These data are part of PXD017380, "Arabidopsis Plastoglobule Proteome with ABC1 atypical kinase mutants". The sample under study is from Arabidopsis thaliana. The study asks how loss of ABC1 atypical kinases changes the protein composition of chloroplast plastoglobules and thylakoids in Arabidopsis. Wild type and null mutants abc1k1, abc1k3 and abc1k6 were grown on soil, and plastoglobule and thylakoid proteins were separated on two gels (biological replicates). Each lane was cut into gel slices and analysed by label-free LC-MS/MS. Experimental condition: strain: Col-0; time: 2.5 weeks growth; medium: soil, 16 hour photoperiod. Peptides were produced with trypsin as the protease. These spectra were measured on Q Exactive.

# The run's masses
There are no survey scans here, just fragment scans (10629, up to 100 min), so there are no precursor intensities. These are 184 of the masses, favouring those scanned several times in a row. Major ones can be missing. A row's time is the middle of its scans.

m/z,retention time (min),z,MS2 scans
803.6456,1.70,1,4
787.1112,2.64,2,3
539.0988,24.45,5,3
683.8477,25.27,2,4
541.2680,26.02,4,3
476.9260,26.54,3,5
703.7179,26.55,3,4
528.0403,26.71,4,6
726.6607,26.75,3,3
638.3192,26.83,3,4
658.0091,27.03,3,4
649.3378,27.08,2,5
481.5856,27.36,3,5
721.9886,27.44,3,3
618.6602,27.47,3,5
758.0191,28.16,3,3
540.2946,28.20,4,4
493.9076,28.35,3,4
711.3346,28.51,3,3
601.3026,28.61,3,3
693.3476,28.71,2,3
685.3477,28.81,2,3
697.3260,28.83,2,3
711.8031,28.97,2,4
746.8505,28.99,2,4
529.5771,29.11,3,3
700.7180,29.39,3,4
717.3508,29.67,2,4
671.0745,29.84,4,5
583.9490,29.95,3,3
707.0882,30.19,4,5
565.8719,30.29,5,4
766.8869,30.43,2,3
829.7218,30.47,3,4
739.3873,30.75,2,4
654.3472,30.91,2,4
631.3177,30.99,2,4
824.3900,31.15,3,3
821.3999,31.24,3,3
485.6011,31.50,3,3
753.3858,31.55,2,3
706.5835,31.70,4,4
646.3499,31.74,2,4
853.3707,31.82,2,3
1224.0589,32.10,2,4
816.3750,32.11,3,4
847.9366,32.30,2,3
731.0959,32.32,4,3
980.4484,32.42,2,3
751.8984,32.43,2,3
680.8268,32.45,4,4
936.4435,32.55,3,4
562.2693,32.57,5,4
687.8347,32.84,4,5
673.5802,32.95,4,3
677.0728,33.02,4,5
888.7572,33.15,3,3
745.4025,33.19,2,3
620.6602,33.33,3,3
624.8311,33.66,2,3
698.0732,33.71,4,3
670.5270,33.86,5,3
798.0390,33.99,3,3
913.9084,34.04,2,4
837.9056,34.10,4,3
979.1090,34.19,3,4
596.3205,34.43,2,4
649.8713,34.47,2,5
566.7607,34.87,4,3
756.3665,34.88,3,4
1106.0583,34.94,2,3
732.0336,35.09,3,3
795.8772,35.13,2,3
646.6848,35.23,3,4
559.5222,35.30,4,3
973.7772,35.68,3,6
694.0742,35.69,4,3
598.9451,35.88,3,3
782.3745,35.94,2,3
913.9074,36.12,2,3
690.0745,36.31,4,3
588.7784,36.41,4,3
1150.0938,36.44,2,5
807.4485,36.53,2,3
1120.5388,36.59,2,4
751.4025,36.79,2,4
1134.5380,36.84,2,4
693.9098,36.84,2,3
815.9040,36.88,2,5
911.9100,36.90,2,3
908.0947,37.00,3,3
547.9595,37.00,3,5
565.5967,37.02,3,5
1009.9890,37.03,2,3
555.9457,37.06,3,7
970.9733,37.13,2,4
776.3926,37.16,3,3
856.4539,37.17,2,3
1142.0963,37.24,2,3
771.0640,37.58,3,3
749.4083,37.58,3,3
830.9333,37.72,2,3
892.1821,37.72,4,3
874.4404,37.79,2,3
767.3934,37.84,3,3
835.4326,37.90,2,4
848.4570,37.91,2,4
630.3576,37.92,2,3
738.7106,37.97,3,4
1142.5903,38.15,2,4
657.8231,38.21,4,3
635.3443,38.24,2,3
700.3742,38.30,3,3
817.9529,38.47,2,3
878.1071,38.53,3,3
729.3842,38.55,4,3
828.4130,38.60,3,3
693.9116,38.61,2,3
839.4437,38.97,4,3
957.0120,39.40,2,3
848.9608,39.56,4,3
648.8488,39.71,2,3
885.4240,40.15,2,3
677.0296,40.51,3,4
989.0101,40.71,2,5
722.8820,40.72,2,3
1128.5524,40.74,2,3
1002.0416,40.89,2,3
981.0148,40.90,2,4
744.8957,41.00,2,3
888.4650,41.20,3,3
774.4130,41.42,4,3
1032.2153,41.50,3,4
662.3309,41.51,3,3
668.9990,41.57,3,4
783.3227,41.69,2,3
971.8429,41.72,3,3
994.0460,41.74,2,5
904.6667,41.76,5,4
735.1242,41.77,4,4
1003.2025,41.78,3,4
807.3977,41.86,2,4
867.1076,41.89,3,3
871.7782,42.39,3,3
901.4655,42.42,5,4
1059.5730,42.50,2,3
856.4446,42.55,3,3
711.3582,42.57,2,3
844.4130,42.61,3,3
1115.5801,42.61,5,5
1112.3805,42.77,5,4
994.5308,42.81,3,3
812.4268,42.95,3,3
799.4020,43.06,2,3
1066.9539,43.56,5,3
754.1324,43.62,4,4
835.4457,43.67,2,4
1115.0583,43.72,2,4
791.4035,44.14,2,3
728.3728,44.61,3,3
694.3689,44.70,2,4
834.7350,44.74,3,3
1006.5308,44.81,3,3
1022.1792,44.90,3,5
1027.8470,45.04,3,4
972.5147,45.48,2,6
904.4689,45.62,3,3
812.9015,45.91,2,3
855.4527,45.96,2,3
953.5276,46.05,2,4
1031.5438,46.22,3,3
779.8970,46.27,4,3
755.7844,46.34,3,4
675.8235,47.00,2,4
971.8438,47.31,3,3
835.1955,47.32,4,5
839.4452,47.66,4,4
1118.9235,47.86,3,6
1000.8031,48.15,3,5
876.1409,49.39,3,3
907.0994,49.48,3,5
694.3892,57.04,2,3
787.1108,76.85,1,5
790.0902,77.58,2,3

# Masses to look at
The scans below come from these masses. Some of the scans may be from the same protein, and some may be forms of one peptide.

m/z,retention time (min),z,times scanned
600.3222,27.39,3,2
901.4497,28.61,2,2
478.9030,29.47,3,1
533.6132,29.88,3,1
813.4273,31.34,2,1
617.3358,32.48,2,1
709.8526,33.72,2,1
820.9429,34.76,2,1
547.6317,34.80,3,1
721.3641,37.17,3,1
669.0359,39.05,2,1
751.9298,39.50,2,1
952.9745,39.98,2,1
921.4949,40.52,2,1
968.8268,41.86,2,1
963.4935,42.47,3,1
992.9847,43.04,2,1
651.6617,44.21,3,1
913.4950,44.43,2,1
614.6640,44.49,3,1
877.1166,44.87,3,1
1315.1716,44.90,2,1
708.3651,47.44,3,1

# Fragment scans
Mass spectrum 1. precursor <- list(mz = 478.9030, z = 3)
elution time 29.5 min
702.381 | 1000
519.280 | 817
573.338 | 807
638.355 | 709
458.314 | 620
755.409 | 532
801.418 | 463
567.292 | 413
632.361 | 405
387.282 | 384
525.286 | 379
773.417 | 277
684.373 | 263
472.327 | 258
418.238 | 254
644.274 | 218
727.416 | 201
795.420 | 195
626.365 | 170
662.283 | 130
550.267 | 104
Fragment ions: 458.314 y4, 573.338 y5, 702.381 y6, 773.417 y7, 662.283 b6, 684.373 y6-H2O, 755.409 y7-H2O, 644.274 b6-H2O
Best hit: ALDM[Oxidation]NTAEDAIVR
ID confidence: 90%
From: Thiamine thiazole synthase, chloroplastic (THI1, Q38814)
Probable co-eluting peptide: KPDPSIYITAAEK/3 at m/z 478.26, with 519.280 y5, 632.361 y6, 638.355 b6, 801.418 b7

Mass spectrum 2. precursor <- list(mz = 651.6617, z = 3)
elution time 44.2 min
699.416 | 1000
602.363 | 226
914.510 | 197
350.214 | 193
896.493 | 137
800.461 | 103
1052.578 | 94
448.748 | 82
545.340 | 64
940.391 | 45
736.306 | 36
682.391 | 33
Fragment ions: 545.340 y5, 602.363 y6, 699.416 y7, 350.214 y7^2+, 800.461 y8, 914.510 y9, 736.306 b5, 940.391 b7, 682.391 y7-NH3, 896.493 y9-H2O, 448.748 y9-H2O^2+, 1052.578 y11-H2O
Best hit: WSFEWFGVNTPGSLAVR
ID confidence: 90%
From: Probable plastid-lipid-associated protein 9, chloroplastic (PAP9, Q9M2P7)

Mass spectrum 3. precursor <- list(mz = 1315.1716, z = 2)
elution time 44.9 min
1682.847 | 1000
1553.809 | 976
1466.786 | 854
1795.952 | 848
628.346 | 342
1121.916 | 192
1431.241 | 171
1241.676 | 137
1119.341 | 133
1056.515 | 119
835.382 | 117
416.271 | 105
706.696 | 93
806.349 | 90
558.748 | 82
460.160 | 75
Fragment ions: 628.346 y5, 1056.515 y9, 1466.786 y13, 1553.809 y14, 1682.847 y15, 1795.952 y16
Best hit: EEYLEGLLESPTVIEEAVPDQLR
ID confidence: 90%
From: Probable plastid-lipid-associated protein 9, chloroplastic (PAP9, Q9M2P7)

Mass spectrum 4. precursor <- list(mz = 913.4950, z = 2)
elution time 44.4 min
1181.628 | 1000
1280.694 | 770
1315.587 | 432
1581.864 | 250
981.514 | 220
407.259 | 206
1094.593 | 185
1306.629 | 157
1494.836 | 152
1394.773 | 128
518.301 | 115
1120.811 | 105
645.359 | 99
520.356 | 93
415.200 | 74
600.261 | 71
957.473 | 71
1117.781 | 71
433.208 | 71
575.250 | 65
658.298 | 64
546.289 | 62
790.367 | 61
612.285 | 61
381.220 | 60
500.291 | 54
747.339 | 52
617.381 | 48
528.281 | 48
Fragment ions: 407.259 y3, 520.356 y4, 981.514 y8, 1094.593 y9, 1181.628 y10, 1280.694 y11, 1494.836 y13, 1581.864 y14, 433.208 b4, 546.289 b5, 645.359 b6, 1306.629 b12, 415.200 b4-H2O, 528.281 b5-H2O, 518.301 a5
Best hit: FPSTLVSLSNMEIFIK
ID confidence: 99%
From: Probable plastid-lipid-associated protein 9, chloroplastic (PAP9, Q9M2P7)

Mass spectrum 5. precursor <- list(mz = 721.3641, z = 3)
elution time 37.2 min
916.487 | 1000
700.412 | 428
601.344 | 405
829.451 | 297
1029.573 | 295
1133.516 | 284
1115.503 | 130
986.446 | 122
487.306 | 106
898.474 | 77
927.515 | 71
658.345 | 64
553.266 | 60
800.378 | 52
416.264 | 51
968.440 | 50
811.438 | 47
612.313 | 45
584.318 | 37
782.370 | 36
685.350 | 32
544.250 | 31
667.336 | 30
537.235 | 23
Fragment ions: 416.264 y3, 601.344 y5, 700.412 y6, 829.451 y7, 916.487 y8, 1029.573 y9, 685.350 b6, 800.378 b7, 986.446 b9, 1133.516 b10, 584.318 y5-NH3, 811.438 y7-H2O, 898.474 y8-H2O, 667.336 b6-H2O, 782.370 b7-H2O, 968.440 b9-H2O, 1115.503 b10-H2O
Best hit: EKEGQLDEGFLSEVNAQLR
ID confidence: 99%
From: Uncharacterized protein (At2g21385, A0A654EUS8)

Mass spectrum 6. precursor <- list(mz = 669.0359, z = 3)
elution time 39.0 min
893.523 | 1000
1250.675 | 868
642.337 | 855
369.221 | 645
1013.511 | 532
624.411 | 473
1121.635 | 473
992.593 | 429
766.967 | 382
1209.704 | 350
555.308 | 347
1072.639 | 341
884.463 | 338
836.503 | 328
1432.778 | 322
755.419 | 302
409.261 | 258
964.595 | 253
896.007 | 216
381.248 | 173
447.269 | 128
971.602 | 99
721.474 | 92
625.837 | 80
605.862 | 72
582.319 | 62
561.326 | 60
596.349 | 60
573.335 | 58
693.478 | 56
Fragment ions: 369.221 y3, 555.308 y4, 642.337 y5, 755.419 y6, 884.463 y7, 1013.511 y8, 721.474 b7, 836.503 b8, 893.523 b9, 447.269 b9^2+, 992.593 b10, 1121.635 b11, 561.326 b11^2+, 1250.675 b12, 625.837 b12^2+, 1432.778 b14-H2O, 693.478 a7, 964.595 a10
Best hit: GILRPAIDGVEEISWPPR
ID confidence: 99%
From: Uncharacterized protein (At2g21385, A0A654EUS8)

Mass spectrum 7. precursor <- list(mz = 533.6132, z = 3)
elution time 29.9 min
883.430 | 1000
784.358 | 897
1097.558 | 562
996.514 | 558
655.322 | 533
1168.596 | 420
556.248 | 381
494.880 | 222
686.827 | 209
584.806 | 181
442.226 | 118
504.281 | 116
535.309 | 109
Fragment ions: 556.248 y4, 655.322 y5, 784.358 y6, 883.430 y7, 996.514 y8, 1097.558 y9, 1168.596 y10, 584.806 y10^2+, 686.827 y12^2+
Best hit: ILGM[Oxidation]ATLVEVHDER
ID confidence: 99%
From: indole-3-glycerol-phosphate synthase (AT9943_LOCUS21613, A0A7G2FGM4)

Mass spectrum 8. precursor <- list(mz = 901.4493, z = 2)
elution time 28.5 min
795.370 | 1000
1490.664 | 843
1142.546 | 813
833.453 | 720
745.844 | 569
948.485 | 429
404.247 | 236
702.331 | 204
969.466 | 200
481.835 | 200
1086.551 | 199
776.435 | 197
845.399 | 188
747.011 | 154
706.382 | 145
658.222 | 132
Fragment ions: 404.247 y4, 776.435 y8, 833.453 y9, 948.485 y10, 1142.546 y12, 702.331 y14^2+, 1490.664 y15, 745.844 y15^2+, 795.370 y16^2+
Best hit: IVVSSC[Propionamide]GHDGPFGATGVK
ID confidence: 40%
From: Thiamine thiazole synthase, chloroplastic (THI1, Q38814), if the peptide is right

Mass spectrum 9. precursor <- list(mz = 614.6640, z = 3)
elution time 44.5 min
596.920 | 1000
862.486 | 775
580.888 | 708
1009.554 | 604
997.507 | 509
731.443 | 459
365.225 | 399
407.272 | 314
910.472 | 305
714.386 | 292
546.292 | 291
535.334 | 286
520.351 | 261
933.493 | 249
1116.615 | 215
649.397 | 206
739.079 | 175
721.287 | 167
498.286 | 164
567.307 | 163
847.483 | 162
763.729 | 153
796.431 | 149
Against scan 4, the neutral mass is about 15.99 Da heavier. The peaks in common include scan 4's b5 and y4. Shifted by that mass: scan 4's y8 to 997.507.
Fragment ions: 407.272 y3, 520.351 y4, 649.397 y5, 796.431 y6, 910.472 y7, 997.507 y8, 546.292 b5, 714.386 b7-H2O
Best hit: FPSTLVSLSNM[Oxidation]EIFIK
ID confidence: 90%
From: Probable plastid-lipid-associated protein 9, chloroplastic (PAP9, Q9M2P7)

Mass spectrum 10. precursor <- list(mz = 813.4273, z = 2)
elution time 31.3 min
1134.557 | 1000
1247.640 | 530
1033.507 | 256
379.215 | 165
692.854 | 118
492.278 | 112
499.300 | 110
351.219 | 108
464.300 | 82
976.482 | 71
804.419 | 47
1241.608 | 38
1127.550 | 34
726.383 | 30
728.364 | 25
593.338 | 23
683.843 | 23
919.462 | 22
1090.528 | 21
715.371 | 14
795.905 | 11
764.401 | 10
Fragment ions: 499.300 y4, 715.371 y6, 919.462 y8, 976.482 y9, 1033.507 y10, 1134.557 y11, 1247.640 y12, 692.854 y13^2+, 728.364 y14^2+, 379.215 b4, 593.338 b6, 764.401 b9, 1127.550 b12, 1241.608 b13, 683.843 y13-H2O^2+, 804.419 precursor-H2O^2+
Best hit: GLAHITGGGFTDNIPR
ID confidence: 99%
From: Phosphoribosylformylglycinamidine cyclo-ligase, chloroplastic (PUR5, Q05728)

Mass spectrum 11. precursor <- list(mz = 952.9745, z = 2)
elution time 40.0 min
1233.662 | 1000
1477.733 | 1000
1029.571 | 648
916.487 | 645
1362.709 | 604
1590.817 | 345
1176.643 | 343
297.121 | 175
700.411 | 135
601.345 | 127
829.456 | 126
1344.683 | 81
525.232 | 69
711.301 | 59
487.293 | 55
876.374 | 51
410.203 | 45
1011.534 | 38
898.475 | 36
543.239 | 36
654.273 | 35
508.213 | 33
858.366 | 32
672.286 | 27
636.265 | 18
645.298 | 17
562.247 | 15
Compared with scan 5, this peptide measures about 257.14 Da lighter. The peaks in common include that scan's y5, y6, y7, y8 and y9. Shifted by that mass: scan 5's b7 to 543.239 (b5 here), b10 to 876.374 (b8 here).
Fragment ions: 601.345 y5, 700.411 y6, 829.456 y7, 916.487 y8, 1029.571 y9, 1176.643 y10, 1233.662 y11, 1362.709 y12, 1477.733 y13, 1590.817 y14, 543.239 b5, 672.286 b6, 876.374 b8, 898.475 y8-H2O, 1344.683 y12-H2O, 297.121 b3-H2O, 410.203 b4-H2O, 525.232 b5-H2O, 654.273 b6-H2O, 711.301 b7-H2O, 858.366 b8-H2O
Best hit: EGQLDEGFLSEVNAQLR
ID confidence: 99%
From: Uncharacterized protein (At2g21385, A0A654EUS8)

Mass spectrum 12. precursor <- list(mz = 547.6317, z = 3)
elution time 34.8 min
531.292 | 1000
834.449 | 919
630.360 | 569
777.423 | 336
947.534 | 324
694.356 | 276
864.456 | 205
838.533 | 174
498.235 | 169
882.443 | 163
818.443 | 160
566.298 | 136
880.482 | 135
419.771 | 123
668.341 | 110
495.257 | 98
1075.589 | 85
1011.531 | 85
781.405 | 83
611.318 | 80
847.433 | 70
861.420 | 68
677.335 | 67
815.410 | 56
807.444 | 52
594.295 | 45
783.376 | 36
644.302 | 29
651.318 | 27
Fragment ions: 531.292 y5, 630.360 y6, 777.423 y7, 834.449 y8, 947.534 y9, 1075.589 y10, 495.257 b5, 566.298 b6, 694.356 b7, 807.444 b8, 864.456 b9, 1011.531 b10, 677.335 b7-NH3, 847.433 b9-NH3, 498.235 internal-PNSAQ, 611.318 internal-PNSAQL
Best hit: PVPNSAQLGFVGEVAR
ID confidence: 90%
From: Acetylglutamate kinase, chloroplastic (NAGK, Q9SCL7)

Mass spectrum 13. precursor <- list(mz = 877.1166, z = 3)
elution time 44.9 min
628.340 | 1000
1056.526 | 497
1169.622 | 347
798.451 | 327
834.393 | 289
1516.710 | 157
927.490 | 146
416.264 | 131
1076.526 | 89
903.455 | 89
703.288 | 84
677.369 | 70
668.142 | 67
Fragment ions: 416.264 y3, 628.340 y5, 798.451 y7, 927.490 y8, 1056.526 y9, 1169.622 y10, 834.393 b7, 1076.526 b9, 703.288 b6-H2O
Best hit: EEYLEGLLESPTVIEEAVPDQLR
ID confidence: 90%
From: Probable plastid-lipid-associated protein 9, chloroplastic (PAP9, Q9M2P7)

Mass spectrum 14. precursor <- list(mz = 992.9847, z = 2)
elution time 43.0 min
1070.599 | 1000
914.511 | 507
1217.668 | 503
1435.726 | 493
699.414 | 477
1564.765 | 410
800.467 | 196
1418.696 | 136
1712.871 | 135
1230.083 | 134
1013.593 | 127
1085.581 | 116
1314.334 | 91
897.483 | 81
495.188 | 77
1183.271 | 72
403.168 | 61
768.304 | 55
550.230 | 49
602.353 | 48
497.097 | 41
Relative to scan 2, the neutral mass is about 31.99 Da heavier. The peaks in common include that scan's y6, y7, y8 and y9. Moved by the same mass: that scan's b5 to 768.304.
Fragment ions: 602.353 y6, 699.414 y7, 800.467 y8, 914.511 y9, 1013.593 y10, 1070.599 y11, 1217.668 y12, 1435.726 y13, 1564.765 y14, 550.230 b4, 768.304 b5, 897.483 y9-NH3, 1418.696 y13-NH3, 495.188 internal-FEW[Dioxidation]
Best hit: WSFEW[Dioxidation]FGVNTPGSLAVR
ID confidence: 90%
From: Probable plastid-lipid-associated protein 9, chloroplastic (PAP9, Q9M2P7)

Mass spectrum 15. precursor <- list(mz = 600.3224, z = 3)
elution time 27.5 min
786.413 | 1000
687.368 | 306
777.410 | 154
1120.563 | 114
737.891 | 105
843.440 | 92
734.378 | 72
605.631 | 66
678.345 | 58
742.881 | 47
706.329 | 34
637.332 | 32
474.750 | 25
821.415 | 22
Fragment ions: 637.332 y5, 734.378 y6, 821.415 y7, 1120.563 y10, 687.368 y12^2+, 737.891 y13^2+, 786.413 y14^2+, 843.440 y15^2+, 678.345 y12-H2O^2+, 777.410 y14-H2O^2+
Best hit: LNPTPRPTTSPYLEGR
ID confidence: 99%
From: Probable plastid-lipid-associated protein 9, chloroplastic (PAP9, Q9M2P7)

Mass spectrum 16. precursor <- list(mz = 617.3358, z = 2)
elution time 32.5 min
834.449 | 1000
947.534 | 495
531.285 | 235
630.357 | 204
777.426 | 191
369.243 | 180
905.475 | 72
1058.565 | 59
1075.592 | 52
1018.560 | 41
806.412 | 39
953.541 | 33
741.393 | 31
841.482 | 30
Compared with scan 12, this peptide measures about 407.22 Da lighter. Recurring here: scan 12's y5, y6, y7, y8, y9 and y10.
Fragment ions: 531.285 y5, 630.357 y6, 777.426 y7, 834.449 y8, 947.534 y9, 1075.592 y10, 1058.565 y10-NH3
Best hit: SAQLGFVGEVAR
ID confidence: 99%
From: Acetylglutamate kinase, chloroplastic (NAGK, Q9SCL7)

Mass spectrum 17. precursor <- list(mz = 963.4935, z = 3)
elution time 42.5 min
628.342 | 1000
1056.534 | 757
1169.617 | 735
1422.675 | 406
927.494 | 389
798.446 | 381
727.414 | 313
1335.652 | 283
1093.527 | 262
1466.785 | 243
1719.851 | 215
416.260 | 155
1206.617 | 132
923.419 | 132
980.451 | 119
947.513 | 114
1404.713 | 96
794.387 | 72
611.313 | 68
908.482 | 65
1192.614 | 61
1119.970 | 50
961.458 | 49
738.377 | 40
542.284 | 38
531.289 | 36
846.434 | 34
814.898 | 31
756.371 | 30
Against scan 3, the neutral mass is about 259.13 Da heavier. The peaks in common include that scan's y5, y9 and y13.
Fragment ions: 416.260 y3, 531.289 y4, 628.342 y5, 727.414 y6, 798.446 y7, 927.494 y8, 1056.534 y9, 1169.617 y10, 1466.785 y13, 794.387 b6, 923.419 b7, 980.451 b8, 1093.527 b9, 1206.617 b10, 1335.652 b11, 1422.675 b12, 1719.851 b15, 611.313 y5-NH3
Best hit: MKEEYLEGLLESPTVIEEAVPDQLR
ID confidence: 99%
From: Probable plastid-lipid-associated protein 9, chloroplastic (PAP9, Q9M2P7)

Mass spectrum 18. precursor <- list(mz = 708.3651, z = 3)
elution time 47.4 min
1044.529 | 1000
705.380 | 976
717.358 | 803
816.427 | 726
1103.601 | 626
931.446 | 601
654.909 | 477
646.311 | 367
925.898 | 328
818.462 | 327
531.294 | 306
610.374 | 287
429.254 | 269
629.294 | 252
Fragment ions: 531.294 y4, 646.311 y5, 717.358 y6, 816.427 y7, 931.446 y8, 1044.529 y9, 629.294 y5-NH3
Best hit: FAVQNFATSLLDVADNLER
ID confidence: 90%
From: GrpE protein homolog 1, mitochondrial (Mge1, Q9FLP3)

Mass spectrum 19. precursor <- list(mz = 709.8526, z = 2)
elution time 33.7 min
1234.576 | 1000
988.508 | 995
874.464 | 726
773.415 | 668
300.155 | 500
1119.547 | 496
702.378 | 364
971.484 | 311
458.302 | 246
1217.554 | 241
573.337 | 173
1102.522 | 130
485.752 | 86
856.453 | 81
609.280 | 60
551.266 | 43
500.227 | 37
Against scan 1, the neutral mass is about 16.00 Da lighter. Recurring here: scan 1's y5, y6 and y7.
Fragment ions: 573.337 y5, 702.378 y6, 773.415 y7, 874.464 y8, 988.508 y9, 1119.547 y10, 1234.576 y11, 300.155 b3, 856.453 y8-H2O, 971.484 y9-NH3, 485.752 y9-H2O^2+, 1102.522 y10-NH3, 551.266 y10-H2O^2+, 1217.554 y11-NH3, 609.280 y11-NH3^2+
Best hit: ALDMNTAEDAIVR
ID confidence: 99%
From: Thiamine thiazole synthase, chloroplastic (THI1, Q38814)

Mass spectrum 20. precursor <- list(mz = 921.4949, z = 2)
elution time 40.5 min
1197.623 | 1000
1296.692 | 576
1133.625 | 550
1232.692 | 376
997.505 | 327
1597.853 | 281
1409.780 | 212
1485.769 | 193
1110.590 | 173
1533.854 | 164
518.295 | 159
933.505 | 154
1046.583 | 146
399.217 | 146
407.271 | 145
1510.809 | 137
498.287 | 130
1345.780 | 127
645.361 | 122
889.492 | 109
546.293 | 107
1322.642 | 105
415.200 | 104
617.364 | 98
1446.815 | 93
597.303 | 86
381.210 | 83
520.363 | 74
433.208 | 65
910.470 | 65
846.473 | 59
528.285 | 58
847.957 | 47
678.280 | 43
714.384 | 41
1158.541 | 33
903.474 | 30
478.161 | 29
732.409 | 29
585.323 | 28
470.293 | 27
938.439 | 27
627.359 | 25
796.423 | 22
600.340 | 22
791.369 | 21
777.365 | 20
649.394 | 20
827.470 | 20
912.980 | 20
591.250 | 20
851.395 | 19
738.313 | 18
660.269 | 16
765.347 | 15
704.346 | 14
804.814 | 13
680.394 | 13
The same neutral mass as scan 9, at another charge, but 4 min earlier. Shared peaks include that scan's b5, y3, y5, y6, y7 and y8.
Fragment ions: 407.271 y3, 649.394 y5, 796.423 y6, 910.470 y7, 997.505 y8, 1110.590 y9, 1197.623 y10, 1296.692 y11, 1409.780 y12, 1510.809 y13, 1597.853 y14, 847.957 y15^2+, 433.208 b4, 546.293 b5, 645.361 b6, 1322.642 b12, 846.473 y7-CH4SO, 933.505 y8-CH4SO, 1133.625 y10-CH4SO, 1232.692 y11-CH4SO, 1345.780 y12-CH4SO, 1446.815 y13-CH4SO, 1533.854 y14-CH4SO, 415.200 b4-H2O, 528.285 b5-H2O, 627.359 b6-H2O, 714.384 b7-H2O, 827.470 b8-H2O, 518.295 a5, 617.364 a6, 889.492 precursor-CH4SO^2+, 912.980 precursor-NH3^2+, 478.161 internal-SNM[Oxidation]E, 585.323 internal-PSTLVS
Best hit: FPSTLVSLSNM[Oxidation]EIFIK
ID confidence: 99%
From: Probable plastid-lipid-associated protein 9, chloroplastic (PAP9, Q9M2P7)

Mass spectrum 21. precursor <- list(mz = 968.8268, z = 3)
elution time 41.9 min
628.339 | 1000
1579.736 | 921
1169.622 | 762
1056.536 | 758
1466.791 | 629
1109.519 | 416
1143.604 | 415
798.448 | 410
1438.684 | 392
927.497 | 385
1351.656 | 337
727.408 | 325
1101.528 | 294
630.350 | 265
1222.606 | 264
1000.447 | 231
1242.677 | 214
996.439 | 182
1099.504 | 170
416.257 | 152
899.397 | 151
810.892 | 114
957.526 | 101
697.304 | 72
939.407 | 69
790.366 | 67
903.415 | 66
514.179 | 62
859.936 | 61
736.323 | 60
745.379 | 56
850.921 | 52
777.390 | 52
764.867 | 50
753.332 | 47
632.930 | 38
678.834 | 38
Against scan 17, the neutral mass is about 16.00 Da heavier. The peaks in common include that scan's y3, y5, y6, y7, y8, y9, y10 and y13. Shifted by that mass: scan 17's b7 to 939.407, b8 to 996.439, b9 to 1109.519, b10 to 1222.606, b11 to 1351.656.
Fragment ions: 416.257 y3, 628.339 y5, 727.408 y6, 798.448 y7, 927.497 y8, 1056.536 y9, 1169.622 y10, 1466.791 y13, 939.407 b7, 996.439 b8, 1109.519 b9, 1222.606 b10, 1351.656 b11, 1438.684 b12
Best hit: M[Oxidation]KEEYLEGLLESPTVIEEAVPDQLR
ID confidence: 99%
From: Probable plastid-lipid-associated protein 9, chloroplastic (PAP9, Q9M2P7)

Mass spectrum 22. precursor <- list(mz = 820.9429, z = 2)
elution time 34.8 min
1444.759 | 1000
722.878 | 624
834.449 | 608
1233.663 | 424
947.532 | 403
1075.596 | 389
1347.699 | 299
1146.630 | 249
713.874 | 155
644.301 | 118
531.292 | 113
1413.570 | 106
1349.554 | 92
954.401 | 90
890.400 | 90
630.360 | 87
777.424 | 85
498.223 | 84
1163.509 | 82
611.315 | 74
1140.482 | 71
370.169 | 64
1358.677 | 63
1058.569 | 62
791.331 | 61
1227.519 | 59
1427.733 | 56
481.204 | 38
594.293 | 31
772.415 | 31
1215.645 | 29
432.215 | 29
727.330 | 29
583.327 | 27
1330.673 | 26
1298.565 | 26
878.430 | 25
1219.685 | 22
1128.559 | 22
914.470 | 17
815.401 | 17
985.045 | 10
The same neutral mass as scan 12, in a different charge state and at about the same time. The peaks in common include that scan's y5, y6, y7, y8, y9 and y10.
Fragment ions: 531.292 y5, 630.360 y6, 777.424 y7, 834.449 y8, 947.532 y9, 1075.596 y10, 1146.630 y11, 1233.663 y12, 1347.699 y13, 1444.759 y14, 722.878 y14^2+, 772.415 y15^2+, 1058.569 y10-NH3, 1215.645 y12-H2O, 1330.673 y13-NH3, 1427.733 y14-NH3, 713.874 y14-H2O^2+, 611.315 internal-PNSAQL
Best hit: PVPNSAQLGFVGEVAR
ID confidence: 99%
From: Acetylglutamate kinase, chloroplastic (NAGK, Q9SCL7)

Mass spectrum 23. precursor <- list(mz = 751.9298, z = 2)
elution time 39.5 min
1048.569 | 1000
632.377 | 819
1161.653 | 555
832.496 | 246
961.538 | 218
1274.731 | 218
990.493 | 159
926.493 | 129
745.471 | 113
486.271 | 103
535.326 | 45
Fragment ions: 535.326 y4, 632.377 y5, 832.496 y7, 961.538 y8, 1048.569 y9, 1161.653 y10, 1274.731 y11, 486.271 internal-PFIQ
Best hit: VEILSESLPFIQK
ID confidence: 99%
From: Acetylglutamate kinase, chloroplastic (NAGK, Q9SCL7)

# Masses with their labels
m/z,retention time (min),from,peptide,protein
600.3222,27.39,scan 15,LNPTPRPTTSPYLEGR,PAP9
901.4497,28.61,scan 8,IVVSSC[Propionamide]GHDGPFGATGVK (only a guess),"THI1, if the peptide is right"
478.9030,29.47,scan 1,ALDM[Oxidation]NTAEDAIVR,THI1
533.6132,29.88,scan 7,ILGM[Oxidation]ATLVEVHDER,indole-3-glycerol-phosphate synthase (A0A7G2FGM4)
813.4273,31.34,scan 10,GLAHITGGGFTDNIPR,PUR5
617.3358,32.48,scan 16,SAQLGFVGEVAR,NAGK
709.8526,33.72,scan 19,ALDMNTAEDAIVR,THI1
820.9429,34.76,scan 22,PVPNSAQLGFVGEVAR,NAGK
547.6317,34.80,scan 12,PVPNSAQLGFVGEVAR,NAGK
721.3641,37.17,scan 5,EKEGQLDEGFLSEVNAQLR,Uncharacterized protein (A0A654EUS8)
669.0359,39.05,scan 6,GILRPAIDGVEEISWPPR,Uncharacterized protein (A0A654EUS8)
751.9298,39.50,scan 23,VEILSESLPFIQK,NAGK
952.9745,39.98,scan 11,EGQLDEGFLSEVNAQLR,Uncharacterized protein (A0A654EUS8)
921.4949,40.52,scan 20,FPSTLVSLSNM[Oxidation]EIFIK,PAP9
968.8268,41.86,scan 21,M[Oxidation]KEEYLEGLLESPTVIEEAVPDQLR,PAP9
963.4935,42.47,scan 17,MKEEYLEGLLESPTVIEEAVPDQLR,PAP9
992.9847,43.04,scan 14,WSFEW[Dioxidation]FGVNTPGSLAVR,PAP9
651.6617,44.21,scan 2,WSFEWFGVNTPGSLAVR,PAP9
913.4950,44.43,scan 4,FPSTLVSLSNMEIFIK,PAP9
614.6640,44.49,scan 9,FPSTLVSLSNM[Oxidation]EIFIK,PAP9
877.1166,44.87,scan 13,EEYLEGLLESPTVIEEAVPDQLR,PAP9
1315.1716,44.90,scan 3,EEYLEGLLESPTVIEEAVPDQLR,PAP9
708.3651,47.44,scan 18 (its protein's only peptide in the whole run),FAVQNFATSLLDVADNLER,Mge1 (rests on one peptide)

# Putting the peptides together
- Scans 2, 3, 4, 9, 13, 14, 15, 17, 20 and 21: 5 peptides of Probable plastid-lipid-associated protein 9, chloroplastic (PAP9, Q9M2P7). These scans cover residues 116-148, 154-169 and 203-227 of its 308 residues.
- Scans 5, 6 and 11: 3 peptides of Uncharacterized protein (At2g21385, A0A654EUS8). These scans cover residues 157-174 and 190-208 of its 330 residues.
- Scans 12, 16, 22 and 23: 3 peptides of Acetylglutamate kinase, chloroplastic (NAGK, Q9SCL7). These scans cover residues 70-82 and 196-211 of its 347 residues.